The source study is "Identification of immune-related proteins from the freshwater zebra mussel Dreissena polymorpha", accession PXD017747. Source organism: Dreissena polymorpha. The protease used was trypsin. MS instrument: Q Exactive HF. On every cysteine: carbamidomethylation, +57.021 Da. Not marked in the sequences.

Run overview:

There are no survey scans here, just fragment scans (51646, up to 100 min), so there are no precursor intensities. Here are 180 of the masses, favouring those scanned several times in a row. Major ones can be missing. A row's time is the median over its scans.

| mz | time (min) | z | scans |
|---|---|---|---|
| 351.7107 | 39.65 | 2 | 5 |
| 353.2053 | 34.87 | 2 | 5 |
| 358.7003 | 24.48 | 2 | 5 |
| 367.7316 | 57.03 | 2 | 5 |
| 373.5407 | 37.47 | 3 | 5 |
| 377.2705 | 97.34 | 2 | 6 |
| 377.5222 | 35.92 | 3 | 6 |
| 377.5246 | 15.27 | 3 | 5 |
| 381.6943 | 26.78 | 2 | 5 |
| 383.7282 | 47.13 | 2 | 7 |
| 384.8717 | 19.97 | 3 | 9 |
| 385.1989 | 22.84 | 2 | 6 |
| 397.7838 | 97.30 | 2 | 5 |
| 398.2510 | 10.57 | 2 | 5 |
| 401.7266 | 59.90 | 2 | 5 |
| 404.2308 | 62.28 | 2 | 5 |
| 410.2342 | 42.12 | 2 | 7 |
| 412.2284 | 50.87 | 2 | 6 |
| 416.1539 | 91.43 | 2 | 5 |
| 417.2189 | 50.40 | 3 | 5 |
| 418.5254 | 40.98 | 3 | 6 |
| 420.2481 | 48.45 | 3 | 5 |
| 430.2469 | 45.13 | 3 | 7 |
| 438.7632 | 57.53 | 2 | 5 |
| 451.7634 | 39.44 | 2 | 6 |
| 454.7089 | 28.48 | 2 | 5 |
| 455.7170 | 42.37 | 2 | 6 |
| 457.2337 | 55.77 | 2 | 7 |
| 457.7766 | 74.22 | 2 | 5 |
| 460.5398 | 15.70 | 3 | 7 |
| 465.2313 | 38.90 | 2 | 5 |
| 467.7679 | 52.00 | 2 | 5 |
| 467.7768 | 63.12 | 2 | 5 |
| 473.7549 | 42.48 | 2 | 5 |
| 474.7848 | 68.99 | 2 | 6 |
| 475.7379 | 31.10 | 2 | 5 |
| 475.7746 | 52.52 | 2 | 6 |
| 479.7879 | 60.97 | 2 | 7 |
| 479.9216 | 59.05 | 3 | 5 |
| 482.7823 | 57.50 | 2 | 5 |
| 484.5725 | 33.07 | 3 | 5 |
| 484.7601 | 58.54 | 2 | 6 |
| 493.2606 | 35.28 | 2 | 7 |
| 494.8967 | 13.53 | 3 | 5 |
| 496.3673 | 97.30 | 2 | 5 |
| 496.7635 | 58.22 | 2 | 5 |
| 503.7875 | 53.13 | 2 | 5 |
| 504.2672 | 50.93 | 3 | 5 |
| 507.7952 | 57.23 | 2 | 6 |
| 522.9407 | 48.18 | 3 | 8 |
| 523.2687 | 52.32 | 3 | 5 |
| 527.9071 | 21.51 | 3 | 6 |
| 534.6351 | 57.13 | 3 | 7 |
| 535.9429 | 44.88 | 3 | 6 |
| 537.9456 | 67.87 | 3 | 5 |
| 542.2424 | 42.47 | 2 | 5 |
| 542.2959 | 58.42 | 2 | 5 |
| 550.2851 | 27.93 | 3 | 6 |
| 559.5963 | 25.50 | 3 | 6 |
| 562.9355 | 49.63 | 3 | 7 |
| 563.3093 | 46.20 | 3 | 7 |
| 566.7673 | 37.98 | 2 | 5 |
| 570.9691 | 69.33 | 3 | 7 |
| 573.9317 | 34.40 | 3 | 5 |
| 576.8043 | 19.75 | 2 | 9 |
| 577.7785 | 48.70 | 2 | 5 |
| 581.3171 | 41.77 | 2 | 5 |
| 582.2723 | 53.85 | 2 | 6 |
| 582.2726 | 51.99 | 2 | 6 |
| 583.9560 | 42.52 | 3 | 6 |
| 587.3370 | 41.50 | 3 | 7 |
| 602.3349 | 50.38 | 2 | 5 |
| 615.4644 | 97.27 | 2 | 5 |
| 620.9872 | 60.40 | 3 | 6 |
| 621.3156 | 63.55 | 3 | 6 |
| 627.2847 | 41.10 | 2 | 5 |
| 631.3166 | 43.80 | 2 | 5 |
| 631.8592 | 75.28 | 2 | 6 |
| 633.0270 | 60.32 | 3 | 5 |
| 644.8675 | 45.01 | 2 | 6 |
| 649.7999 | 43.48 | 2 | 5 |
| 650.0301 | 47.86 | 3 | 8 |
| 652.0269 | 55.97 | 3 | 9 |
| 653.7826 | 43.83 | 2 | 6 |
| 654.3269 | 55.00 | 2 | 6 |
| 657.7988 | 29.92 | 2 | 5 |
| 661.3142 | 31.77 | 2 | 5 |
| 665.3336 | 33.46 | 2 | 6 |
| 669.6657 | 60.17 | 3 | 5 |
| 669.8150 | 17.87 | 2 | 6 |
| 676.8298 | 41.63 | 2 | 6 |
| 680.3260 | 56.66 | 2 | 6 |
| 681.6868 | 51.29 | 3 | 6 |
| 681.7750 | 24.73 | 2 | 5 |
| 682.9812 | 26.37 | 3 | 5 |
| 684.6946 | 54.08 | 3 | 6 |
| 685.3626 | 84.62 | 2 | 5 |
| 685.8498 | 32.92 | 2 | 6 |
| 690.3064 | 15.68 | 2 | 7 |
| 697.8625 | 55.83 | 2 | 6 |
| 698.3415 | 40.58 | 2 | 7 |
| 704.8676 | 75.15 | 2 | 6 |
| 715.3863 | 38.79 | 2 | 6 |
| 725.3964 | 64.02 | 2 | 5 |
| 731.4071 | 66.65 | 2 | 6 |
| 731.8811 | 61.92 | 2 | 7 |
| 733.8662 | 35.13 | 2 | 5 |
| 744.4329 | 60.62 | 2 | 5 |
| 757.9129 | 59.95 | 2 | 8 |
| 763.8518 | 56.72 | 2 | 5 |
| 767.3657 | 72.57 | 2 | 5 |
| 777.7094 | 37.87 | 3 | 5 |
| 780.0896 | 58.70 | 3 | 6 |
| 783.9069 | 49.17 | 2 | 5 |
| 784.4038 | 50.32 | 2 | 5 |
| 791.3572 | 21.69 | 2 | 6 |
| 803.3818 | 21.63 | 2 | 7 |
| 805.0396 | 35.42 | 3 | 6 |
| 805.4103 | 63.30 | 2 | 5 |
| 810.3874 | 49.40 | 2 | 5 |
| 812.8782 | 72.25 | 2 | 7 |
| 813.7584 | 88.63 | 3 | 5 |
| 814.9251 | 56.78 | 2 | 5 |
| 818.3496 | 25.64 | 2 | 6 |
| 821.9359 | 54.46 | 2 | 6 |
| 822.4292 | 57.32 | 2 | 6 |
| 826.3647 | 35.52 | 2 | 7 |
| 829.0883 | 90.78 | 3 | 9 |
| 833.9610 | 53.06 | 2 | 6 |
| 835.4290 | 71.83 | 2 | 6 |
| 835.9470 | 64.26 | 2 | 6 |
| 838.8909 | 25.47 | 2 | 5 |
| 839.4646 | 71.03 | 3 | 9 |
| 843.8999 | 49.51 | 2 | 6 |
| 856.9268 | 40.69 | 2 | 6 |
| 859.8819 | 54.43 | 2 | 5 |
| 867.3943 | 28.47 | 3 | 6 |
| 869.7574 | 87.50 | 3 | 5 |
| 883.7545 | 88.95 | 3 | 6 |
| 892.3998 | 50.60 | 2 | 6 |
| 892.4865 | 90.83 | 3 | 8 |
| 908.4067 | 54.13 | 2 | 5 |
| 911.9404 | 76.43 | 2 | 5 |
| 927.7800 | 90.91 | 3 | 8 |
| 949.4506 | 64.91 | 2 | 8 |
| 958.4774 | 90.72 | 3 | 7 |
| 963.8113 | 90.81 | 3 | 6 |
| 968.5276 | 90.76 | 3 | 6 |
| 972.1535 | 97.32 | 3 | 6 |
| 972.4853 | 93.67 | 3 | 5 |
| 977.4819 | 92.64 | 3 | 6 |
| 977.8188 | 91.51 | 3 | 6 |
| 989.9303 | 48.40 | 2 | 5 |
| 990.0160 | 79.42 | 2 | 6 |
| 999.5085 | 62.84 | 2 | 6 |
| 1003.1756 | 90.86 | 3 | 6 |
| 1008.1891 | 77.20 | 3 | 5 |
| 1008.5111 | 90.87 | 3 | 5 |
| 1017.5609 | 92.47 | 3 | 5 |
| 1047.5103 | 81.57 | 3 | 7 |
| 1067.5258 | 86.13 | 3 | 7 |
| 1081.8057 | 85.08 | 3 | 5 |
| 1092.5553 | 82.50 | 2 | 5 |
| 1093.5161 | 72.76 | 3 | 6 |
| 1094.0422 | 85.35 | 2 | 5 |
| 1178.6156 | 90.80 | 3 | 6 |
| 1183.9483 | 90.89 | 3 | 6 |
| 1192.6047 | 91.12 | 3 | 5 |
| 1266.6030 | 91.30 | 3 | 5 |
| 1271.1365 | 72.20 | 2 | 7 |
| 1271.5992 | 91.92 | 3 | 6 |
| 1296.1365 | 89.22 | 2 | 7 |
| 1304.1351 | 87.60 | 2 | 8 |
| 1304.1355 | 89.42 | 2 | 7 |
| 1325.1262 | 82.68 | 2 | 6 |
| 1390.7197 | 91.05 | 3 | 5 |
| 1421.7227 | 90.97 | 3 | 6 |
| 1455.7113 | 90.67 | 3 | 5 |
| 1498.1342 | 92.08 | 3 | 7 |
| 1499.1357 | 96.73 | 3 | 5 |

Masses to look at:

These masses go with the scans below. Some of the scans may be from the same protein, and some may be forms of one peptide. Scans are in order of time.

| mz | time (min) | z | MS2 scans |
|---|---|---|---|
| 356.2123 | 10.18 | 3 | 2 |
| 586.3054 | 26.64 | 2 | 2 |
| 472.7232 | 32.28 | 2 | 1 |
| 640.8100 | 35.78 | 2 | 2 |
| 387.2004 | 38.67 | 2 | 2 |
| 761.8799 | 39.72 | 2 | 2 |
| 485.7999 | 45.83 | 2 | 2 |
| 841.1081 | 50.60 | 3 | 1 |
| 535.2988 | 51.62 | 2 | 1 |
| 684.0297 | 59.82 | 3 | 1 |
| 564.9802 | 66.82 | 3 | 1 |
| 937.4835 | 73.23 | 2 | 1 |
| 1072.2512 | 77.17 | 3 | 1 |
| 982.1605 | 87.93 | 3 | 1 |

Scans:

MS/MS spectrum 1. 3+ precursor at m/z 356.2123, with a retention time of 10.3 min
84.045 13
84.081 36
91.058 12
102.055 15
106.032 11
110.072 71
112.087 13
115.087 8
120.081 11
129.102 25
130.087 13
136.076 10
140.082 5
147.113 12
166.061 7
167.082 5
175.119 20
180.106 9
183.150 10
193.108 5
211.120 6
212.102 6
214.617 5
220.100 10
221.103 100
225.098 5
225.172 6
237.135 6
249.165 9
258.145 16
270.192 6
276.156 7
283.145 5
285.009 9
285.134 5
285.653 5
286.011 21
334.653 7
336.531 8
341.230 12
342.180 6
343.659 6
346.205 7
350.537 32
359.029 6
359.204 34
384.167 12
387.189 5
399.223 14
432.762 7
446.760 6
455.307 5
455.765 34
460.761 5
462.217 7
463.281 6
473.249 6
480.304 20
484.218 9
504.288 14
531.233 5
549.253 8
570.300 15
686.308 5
Proposed sequence: RIARPNPSR
Assignment confidence: secure
Peak annotations: 359.20: y_3; 455.77: y_8^2; 350.54: precursor-17^3; 480.30: b_4-17; 175.12: y_1; 570.30: y_5; 399.22: y_7^2; 112.09: immonium R-17; 341.23: b_3; 180.11: y_3^2; 346.21: b_6-17^2; 270.19: b_2; 342.18: y_3-17; 446.76: b_8^2; 473.25: y_4; 285.65: y_5^2

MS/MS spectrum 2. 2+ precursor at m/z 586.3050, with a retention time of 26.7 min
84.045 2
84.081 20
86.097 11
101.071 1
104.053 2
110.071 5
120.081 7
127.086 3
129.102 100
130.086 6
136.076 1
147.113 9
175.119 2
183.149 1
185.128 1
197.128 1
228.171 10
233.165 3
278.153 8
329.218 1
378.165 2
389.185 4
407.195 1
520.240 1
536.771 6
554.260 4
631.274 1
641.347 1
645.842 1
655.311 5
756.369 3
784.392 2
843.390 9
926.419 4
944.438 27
Proposed sequence: VKTSTTFEMK
Assignment confidence: secure
Peak annotations: 129.10: y_1-18; 944.44: y_8; 84.08: immonium K-17; 228.17: b_2; 147.11: y_1; 843.39: y_7; 278.15: y_2; 120.08: immonium F; 536.77: y_9^2; 130.09: y_1-17; 655.31: y_5; 926.42: y_8-18; 389.19: y_3-18; 554.26: y_4; 104.05: immonium M; 378.17: TFE internal; 84.05: immonium E-18; 407.20: y_3; 329.22: b_3

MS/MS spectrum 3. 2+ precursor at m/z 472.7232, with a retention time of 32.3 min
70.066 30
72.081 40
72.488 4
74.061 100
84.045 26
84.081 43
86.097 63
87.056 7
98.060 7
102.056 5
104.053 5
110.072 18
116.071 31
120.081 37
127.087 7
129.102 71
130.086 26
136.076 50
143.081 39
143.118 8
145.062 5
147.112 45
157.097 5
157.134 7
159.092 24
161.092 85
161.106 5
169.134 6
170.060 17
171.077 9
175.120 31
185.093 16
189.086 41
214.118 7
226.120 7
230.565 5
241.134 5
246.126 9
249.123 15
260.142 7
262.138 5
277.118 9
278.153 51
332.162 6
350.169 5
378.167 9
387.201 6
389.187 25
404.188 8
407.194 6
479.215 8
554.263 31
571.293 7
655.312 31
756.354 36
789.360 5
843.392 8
Compared with scan 2, this peptide measures about 227.16 Da lighter. The peaks in common include that scan's y_1, y_2, y_3, y_4, y_5 and y_7.
Proposed sequence: TSTTFEMK
Assignment confidence: secure
Peak annotations: 74.06: a_1; 161.09: a_2; 129.10: y_1-18; 278.15: y_2; 147.11: y_1; 84.08: immonium K-17; 189.09: b_2; 120.08: immonium F; 756.35: y_6; 554.26: y_4; 655.31: y_5; 130.09: y_1-17; 84.05: immonium E-18; 389.19: y_3-18; 249.12: TF internal; 277.12: FE internal; 378.17: TFE internal; 171.08: b_2-18; 479.22: TTFE internal; 843.39: y_7; 260.14: y_2-18; 407.19: y_3; 332.16: TTF-18 internal; 104.05: immonium M; 262.14: a_3; 102.06: immonium E; 350.17: TTF internal

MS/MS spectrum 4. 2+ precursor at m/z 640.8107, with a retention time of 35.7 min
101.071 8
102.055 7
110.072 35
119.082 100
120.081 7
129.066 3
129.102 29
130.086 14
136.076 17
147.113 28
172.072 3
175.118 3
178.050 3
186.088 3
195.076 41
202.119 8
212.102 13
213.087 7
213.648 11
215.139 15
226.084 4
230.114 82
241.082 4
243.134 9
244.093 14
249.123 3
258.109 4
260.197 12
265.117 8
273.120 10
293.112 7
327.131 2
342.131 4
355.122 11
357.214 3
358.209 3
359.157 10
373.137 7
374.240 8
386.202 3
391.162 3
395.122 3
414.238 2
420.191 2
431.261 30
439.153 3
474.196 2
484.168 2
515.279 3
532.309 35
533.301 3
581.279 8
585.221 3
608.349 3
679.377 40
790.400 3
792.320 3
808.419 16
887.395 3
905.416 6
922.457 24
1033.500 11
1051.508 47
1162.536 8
Proposed sequence: TQENEFTGNIK
Assignment confidence: secure
Peak annotations: 230.11: b_2; 1051.51: y_9; 679.38: y_6; 532.31: y_5; 431.26: y_4; 129.10: y_1-18; 147.11: y_1; 922.46: y_8; 808.42: y_7; 130.09: y_1-17; 244.09: EN internal; 212.10: b_2-18; 260.20: y_2; 1033.50: y_9-18; 355.12: ENE-18 internal; 359.16: b_3; 273.12: TGN internal; 374.24: y_3; 101.07: immonium Q; 581.28: y_10-18^2; 1162.54: y_10-17; 202.12: a_2; 213.09: b_2-17; 120.08: immonium F; 373.14: ENE internal; 102.06: immonium E; 342.13: b_3-17; 258.11: QE internal; 226.08: EN-18 internal; 249.12: FT internal; 357.21: y_3-17; 386.20: TGNI internal; 585.22: b_5-17; 515.28: y_5-17; 391.16: NEF internal; 172.07: GN internal; 420.19: FTGN internal; 414.24: y_4-17

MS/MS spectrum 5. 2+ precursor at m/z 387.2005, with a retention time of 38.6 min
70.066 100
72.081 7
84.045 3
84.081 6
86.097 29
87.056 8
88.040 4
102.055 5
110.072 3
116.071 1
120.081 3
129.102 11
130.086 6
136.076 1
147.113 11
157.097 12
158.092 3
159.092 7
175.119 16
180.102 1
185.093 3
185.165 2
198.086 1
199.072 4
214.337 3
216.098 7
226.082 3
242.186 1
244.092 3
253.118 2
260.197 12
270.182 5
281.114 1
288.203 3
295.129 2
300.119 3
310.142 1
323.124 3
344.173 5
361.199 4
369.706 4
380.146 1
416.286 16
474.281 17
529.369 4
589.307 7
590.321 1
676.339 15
Proposed sequence: no reliable match

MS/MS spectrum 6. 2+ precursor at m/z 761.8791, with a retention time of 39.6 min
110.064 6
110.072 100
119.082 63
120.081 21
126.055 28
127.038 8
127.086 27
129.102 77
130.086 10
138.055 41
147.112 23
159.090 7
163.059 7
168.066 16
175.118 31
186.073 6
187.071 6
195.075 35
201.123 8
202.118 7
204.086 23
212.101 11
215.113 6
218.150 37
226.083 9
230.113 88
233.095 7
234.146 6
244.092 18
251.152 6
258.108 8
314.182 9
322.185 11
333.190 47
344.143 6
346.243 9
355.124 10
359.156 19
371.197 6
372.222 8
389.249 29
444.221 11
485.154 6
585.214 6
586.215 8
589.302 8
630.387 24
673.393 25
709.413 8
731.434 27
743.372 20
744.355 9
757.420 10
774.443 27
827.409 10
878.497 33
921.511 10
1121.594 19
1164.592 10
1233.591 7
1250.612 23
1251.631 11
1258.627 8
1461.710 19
Relative to scan 4, this peptide measures about 242.14 Da heavier. The peaks in common include that scan's b_2, b_3 and y_1. Shifted by that mass: that scan's y_4 to 673.39 (y_6 here), y_5 to 774.44 (y_7 here), y_6 to 921.51 (y_8 here), y_8 to 1164.59 (y_10 here).
Proposed sequence: TQENEFTGNIK(+43.01)AK
Assignment confidence: probable
Peak annotations: 230.11: b_2; 129.10: y_1-18; 218.15: y_2; 389.25: y_3; 774.44: y_7; 673.39: y_6; 147.11: y_1; 120.08: immonium F; 359.16: b_3; 212.10: b_2-18; 130.09: y_1-17; 921.51: y_8; 1164.59: y_10; 757.42: y_7-17; 201.12: y_2-17; 372.22: y_3-17; 202.12: a_2; 585.21: b_5-17

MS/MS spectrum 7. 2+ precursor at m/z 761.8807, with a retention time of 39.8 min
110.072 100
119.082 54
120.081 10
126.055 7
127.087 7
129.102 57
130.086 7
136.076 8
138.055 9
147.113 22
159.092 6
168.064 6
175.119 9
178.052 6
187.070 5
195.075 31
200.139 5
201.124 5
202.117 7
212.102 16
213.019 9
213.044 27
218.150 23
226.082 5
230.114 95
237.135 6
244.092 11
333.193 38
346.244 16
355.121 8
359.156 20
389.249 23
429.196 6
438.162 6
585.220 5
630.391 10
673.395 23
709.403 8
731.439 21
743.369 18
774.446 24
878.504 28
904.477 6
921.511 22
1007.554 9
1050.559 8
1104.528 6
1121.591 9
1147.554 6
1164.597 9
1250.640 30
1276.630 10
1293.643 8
The same precursor as scan 6 and at about the same time. Recurring here: that scan's b_3, y_1, y_2, y_3, y_6, y_7, y_8 and y_10.
Proposed sequence: TQENEFTGNIK(+43.01)AK
Assignment confidence: favoured
Peak annotations: 230.11: b_2; 129.10: y_1-18; 774.45: y_7; 673.40: y_6; 389.25: y_3; 218.15: y_2; 147.11: y_1; 921.51: y_8; 359.16: b_3; 212.10: b_2-18; 120.08: immonium F; 1276.63: y_11-17; 1164.60: y_10; 1293.64: y_11; 1050.56: y_9; 130.09: y_1-17; 202.12: a_2; 904.48: y_8-17; 585.22: b_5-17; 200.14: y_2-18; 201.12: y_2-17

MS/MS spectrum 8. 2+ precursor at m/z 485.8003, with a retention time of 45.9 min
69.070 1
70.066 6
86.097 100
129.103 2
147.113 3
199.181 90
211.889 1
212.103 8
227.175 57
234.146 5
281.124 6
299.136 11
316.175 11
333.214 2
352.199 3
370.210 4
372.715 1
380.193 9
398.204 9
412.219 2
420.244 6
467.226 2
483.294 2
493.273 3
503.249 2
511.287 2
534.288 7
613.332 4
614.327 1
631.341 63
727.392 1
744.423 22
Proposed sequence: LIIPNSVSK
Assignment confidence: secure
Peak annotations: 86.10: immonium L/I; 199.18: a_2; 631.34: y_6; 227.18: b_2; 744.42: y_7; 316.18: y_6^2; 299.14: PNS internal; 398.20: PNSV internal; 212.10: PN internal; 534.29: y_5; 420.24: y_4; 281.12: PNS-18 internal; 70.07: immonium P; 234.15: y_2; 613.33: y_6-18; 147.11: y_1; 333.21: y_3; 129.10: y_1-18; 412.22: IPNS internal; 372.72: y_7^2; 727.39: y_7-17

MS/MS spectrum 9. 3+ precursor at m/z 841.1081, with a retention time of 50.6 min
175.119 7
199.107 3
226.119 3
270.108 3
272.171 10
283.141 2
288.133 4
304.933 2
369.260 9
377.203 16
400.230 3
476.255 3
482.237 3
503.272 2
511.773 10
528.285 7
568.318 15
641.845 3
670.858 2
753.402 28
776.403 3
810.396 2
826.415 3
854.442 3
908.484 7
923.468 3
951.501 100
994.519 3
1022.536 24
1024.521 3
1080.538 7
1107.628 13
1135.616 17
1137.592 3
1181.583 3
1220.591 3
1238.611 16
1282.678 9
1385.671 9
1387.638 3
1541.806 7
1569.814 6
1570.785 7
Proposed sequence: unknown

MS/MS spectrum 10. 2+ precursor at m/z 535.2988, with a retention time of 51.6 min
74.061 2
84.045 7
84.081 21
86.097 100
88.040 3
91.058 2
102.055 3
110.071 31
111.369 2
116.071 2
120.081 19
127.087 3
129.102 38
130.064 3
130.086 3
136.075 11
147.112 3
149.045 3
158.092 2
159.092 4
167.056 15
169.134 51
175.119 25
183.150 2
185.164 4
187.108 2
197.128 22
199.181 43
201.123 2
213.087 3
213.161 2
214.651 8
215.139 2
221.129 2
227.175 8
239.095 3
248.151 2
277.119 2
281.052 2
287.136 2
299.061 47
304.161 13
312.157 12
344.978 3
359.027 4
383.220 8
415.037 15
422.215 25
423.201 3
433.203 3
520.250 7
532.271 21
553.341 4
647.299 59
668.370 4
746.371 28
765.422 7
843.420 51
Proposed sequence: LLPVDVEER
Assignment confidence: secure
Peak annotations: 86.10: immonium L/I; 647.30: y_5; 169.13: PV-28 internal; 843.42: y_7; 199.18: a_2; 746.37: y_6; 175.12: y_1; 422.22: y_7^2; 197.13: PV internal; 532.27: y_4; 304.16: y_2; 312.16: PVD internal; 227.18: b_2; 84.05: immonium E-18; 433.20: y_3; 102.06: immonium E; 88.04: immonium D; 287.14: y_2-17; 158.09: y_1-17

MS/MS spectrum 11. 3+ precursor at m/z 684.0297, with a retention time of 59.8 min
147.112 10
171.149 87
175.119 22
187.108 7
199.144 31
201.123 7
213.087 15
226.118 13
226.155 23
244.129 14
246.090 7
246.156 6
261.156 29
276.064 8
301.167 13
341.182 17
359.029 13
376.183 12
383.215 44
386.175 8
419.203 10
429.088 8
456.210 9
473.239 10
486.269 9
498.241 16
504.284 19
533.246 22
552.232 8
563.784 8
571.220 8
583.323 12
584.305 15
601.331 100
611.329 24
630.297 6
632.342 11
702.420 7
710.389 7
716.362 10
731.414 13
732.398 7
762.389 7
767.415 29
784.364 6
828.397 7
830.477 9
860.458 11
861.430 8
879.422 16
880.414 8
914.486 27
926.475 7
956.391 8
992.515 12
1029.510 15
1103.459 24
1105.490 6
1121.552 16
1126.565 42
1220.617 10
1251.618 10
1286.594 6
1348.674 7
Proposed sequence: VVFDKLQVELYDPKDNK
Assignment confidence: probable
Peak annotations: 601.33: y_5; 171.15: a_2; 199.14: b_2; 261.16: y_2; 226.16: PK internal; 504.28: y_4; 341.18: DPK internal; 1121.55: y_9; 879.42: y_7; 584.31: y_5-17; 213.09: DP internal; 244.13: y_2-17; 301.17: y_5^2; 583.32: y_5-18; 376.18: y_3; 992.52: y_8; 147.11: y_1; 716.36: y_6; 1220.62: y_10; 830.48: b_7; 456.21: DPKD internal; 486.27: y_4-18; 1348.67: y_11; 702.42: b_6; 926.48: y_15^2

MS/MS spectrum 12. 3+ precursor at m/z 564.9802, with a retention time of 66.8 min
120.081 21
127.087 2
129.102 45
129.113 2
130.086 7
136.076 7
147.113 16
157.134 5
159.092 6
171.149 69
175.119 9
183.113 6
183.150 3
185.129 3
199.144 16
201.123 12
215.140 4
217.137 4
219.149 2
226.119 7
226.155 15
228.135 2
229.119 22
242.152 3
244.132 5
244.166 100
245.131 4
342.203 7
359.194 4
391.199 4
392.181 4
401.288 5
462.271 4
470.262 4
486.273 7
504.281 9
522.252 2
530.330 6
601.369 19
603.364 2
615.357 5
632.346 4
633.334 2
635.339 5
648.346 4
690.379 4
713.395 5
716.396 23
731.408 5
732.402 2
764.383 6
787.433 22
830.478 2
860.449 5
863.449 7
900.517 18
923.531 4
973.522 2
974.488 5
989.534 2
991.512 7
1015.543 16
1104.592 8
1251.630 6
Compared with scan 11, the neutral mass is about 357.15 Da lighter. The peaks in common include that scan's b_2, b_7 and y_1. Shifted by that mass: scan 11's y_10 to 863.45 (y_7 here), y_11 to 991.51 (y_8 here).
Proposed sequence: VVFDKLQVELYDPK
Assignment confidence: secure
Peak annotations: 244.17: y_2; 171.15: a_2; 129.10: y_1-18; 120.08: immonium F; 147.11: y_1; 199.14: b_2; 226.16: y_2-18; 504.28: FDKL internal; 1104.59: y_9; 991.51: y_8; 136.08: immonium Y; 863.45: y_7; 130.09: y_1-17; 764.38: y_6; 635.34: y_5; 974.49: y_8-17; 470.26: LQVE internal; 359.19: y_3; 392.18: LYD internal; 391.20: FDK internal; 242.15: LQ internal; 522.25: y_4; 228.14: QV internal; 830.48: b_7
Looks chimeric with: IDLADAEIIR (2+, m/z 564.82): 175.12: y_1; 229.12: b_2; 342.20: b_3; 401.29: y_3; 530.33: y_4; 601.37: y_5; 716.40: y_6; 787.43: y_7; 900.52: y_8; 1015.54: y_9

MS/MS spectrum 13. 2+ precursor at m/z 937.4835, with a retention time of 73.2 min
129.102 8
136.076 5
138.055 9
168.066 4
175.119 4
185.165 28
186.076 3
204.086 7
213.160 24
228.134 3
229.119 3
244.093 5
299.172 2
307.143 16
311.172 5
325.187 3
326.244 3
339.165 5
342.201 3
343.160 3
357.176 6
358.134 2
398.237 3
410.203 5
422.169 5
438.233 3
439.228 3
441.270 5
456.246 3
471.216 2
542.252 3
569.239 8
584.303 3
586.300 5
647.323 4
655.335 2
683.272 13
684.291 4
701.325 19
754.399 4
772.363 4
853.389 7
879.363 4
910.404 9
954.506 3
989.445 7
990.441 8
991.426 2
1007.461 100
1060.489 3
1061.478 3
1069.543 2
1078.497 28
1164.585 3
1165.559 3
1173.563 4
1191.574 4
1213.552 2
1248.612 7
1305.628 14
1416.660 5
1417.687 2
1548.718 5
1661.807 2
Proposed sequence: VILDQGGLAPGGLNFDCK
Assignment confidence: probable
Peak annotations: 1007.46: y_9; 185.17: a_2; 1078.50: y_10; 213.16: b_2; 307.14: y_2; 1305.63: y_13; 683.27: y_5; 910.40: y_8; 990.44: y_9-17; 569.24: y_4; 129.10: y_1-18; 853.39: y_7; 989.45: y_9-18; 1248.61: y_12; 357.18: LDQ internal; 1548.72: y_15; 586.30: PGGLNF internal; 244.09: DQ internal; 1416.66: y_14-17; 422.17: y_3; 441.27: b_4; 1191.57: y_11; 1173.56: y_11-18; 1061.48: y_10-17; 439.23: PGGLN internal; 342.20: ILD internal; 326.24: b_3; 229.12: LD internal; 1060.49: y_10-18; 325.19: PGGL internal; 228.13: LN internal; 1661.81: y_16; 358.13: DQGG internal; 299.17: GGLA internal

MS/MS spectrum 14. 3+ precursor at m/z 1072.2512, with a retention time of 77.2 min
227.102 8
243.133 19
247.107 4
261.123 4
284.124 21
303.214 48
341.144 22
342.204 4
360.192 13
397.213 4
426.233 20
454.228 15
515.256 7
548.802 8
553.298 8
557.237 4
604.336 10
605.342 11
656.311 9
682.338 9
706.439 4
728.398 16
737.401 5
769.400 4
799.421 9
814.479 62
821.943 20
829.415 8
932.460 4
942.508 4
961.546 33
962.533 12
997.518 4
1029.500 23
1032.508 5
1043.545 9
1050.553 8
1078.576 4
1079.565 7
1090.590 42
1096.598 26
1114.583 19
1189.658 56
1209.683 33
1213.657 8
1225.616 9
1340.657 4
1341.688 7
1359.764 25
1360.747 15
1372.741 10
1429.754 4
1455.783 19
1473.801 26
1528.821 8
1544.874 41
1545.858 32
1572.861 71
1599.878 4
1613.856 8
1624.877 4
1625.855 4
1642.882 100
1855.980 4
Proposed sequence: ELVATERPTVLYTVPADGIVEFPISVDQR
Assignment confidence: favoured
Peak annotations: 1572.86: b_14; 1544.87: a_14; 1209.68: b_11; 1096.60: b_10; 1473.80: b_13; 341.14: PADG internal; 284.12: PAD internal; 243.13: b_2; 1455.78: b_13-18; 728.40: b_13-18^2; 454.23: PADGI internal; 605.34: b_11^2; 1372.74: b_12; 799.42: b_7; 548.80: b_10^2; 553.30: PADGIV internal; 1079.57: b_10-17; 737.40: b_13^2; 342.20: b_3; 1078.58: b_10-18; 997.52: b_9; 1855.98: b_17

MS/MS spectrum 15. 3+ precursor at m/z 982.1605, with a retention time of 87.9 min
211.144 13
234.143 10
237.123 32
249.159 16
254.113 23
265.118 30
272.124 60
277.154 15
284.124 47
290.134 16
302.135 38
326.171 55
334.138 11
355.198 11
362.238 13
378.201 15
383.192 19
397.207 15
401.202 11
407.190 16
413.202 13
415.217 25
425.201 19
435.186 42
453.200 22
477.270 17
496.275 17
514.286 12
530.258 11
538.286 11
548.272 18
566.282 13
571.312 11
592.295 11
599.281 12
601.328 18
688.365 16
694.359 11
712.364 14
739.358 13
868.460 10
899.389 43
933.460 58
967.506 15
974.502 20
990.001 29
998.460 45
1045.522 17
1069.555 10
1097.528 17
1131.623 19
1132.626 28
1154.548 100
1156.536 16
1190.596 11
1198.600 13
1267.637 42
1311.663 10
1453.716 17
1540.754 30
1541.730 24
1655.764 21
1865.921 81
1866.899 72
Proposed sequence: TSTYIVDSVLPLDSWLGVVCFDDKSK
Assignment confidence: favoured
Peak annotations: 1154.55: y_10; 1865.92: y_16; 272.12: b_3-18; 933.46: y_16^2; 326.17: PLD internal; 284.12: VDS-18 internal; 998.46: y_8; 899.39: y_7; 1267.64: y_11; 435.19: b_4-18; 302.14: VDS internal; 237.12: TY-28 internal; 265.12: TY internal; 1540.75: y_13; 990.00: y_17^2; 415.22: IVDS internal; 453.20: b_4; 1655.76: y_14; 425.20: a_4; 548.27: b_5-18; 1453.72: y_12; 1097.53: y_9; 477.27: y_4; 249.16: YI-28 internal; 290.13: b_3; 378.20: TYI internal; 277.15: YI internal; 712.36: PLDSWL internal; 413.20: PLDS internal; 362.24: y_3; 566.28: b_5; 211.14: LP internal; 739.36: y_6; 599.28: PLDSW internal; 401.20: VDSV internal; 592.30: y_5; 538.29: a_5; 234.14: y_2

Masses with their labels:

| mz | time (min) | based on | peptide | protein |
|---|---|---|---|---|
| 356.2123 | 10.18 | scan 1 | RIARPNPSR | Alpha-2-macroglobulin bait region domain-containing protein (A0A9D4MBR8) |
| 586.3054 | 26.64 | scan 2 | VKTSTTFEMK | Alpha-2-macroglobulin bait region domain-containing protein (A0A9D4MBR8) |
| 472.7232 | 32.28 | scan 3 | TSTTFEMK | Alpha-2-macroglobulin bait region domain-containing protein (A0A9D4MBR8) |
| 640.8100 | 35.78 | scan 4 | TQENEFTGNIK | Alpha-2-macroglobulin bait region domain-containing protein (A0A9D4MBR8) |
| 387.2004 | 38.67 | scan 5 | unknown | - |
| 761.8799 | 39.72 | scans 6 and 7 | TQENEFTGNIK(+43.01)AK | Alpha-2-macroglobulin bait region domain-containing protein (A0A9D4MBR8) |
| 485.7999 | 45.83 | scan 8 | LIIPNSVSK | Alpha-2-macroglobulin bait region domain-containing protein (A0A9D4MBR8) |
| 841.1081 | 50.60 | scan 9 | unknown | - |
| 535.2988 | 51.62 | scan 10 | LLPVDVEER | Glutathione S-transferase (A0A9D4H3T1) |
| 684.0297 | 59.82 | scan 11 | VVFDKLQVELYDPKDNK | Alpha-2-macroglobulin bait region domain-containing protein (A0A9D4MBR8) |
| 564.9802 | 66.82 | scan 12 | VVFDKLQVELYDPK | Alpha-2-macroglobulin bait region domain-containing protein (A0A9D4MBR8) |
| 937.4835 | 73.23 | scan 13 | VILDQGGLAPGGLNFDCK | Xylose isomerase (A0A9D4E6C1) |
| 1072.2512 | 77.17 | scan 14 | ELVATERPTVLYTVPADGIVEFPISVDQR (uncertain) | Alpha-2-macroglobulin bait region domain-containing protein (A0A9D4MBR8), if the peptide is right |
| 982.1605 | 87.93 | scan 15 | TSTYIVDSVLPLDSWLGVVCFDDKSK (uncertain) | - |

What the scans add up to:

- Scans 1, 2, 3, 4, 6, 8, 11 and 12: 8 peptides of Alpha-2-macroglobulin bait region domain-containing protein (DPMN_036569, A0A9D4MBR8). These scans cover residues 85-93, 151-167, 240-252, 282-291 and 415-423 of its 619 residues. Scans 7 and 14 may belong here too.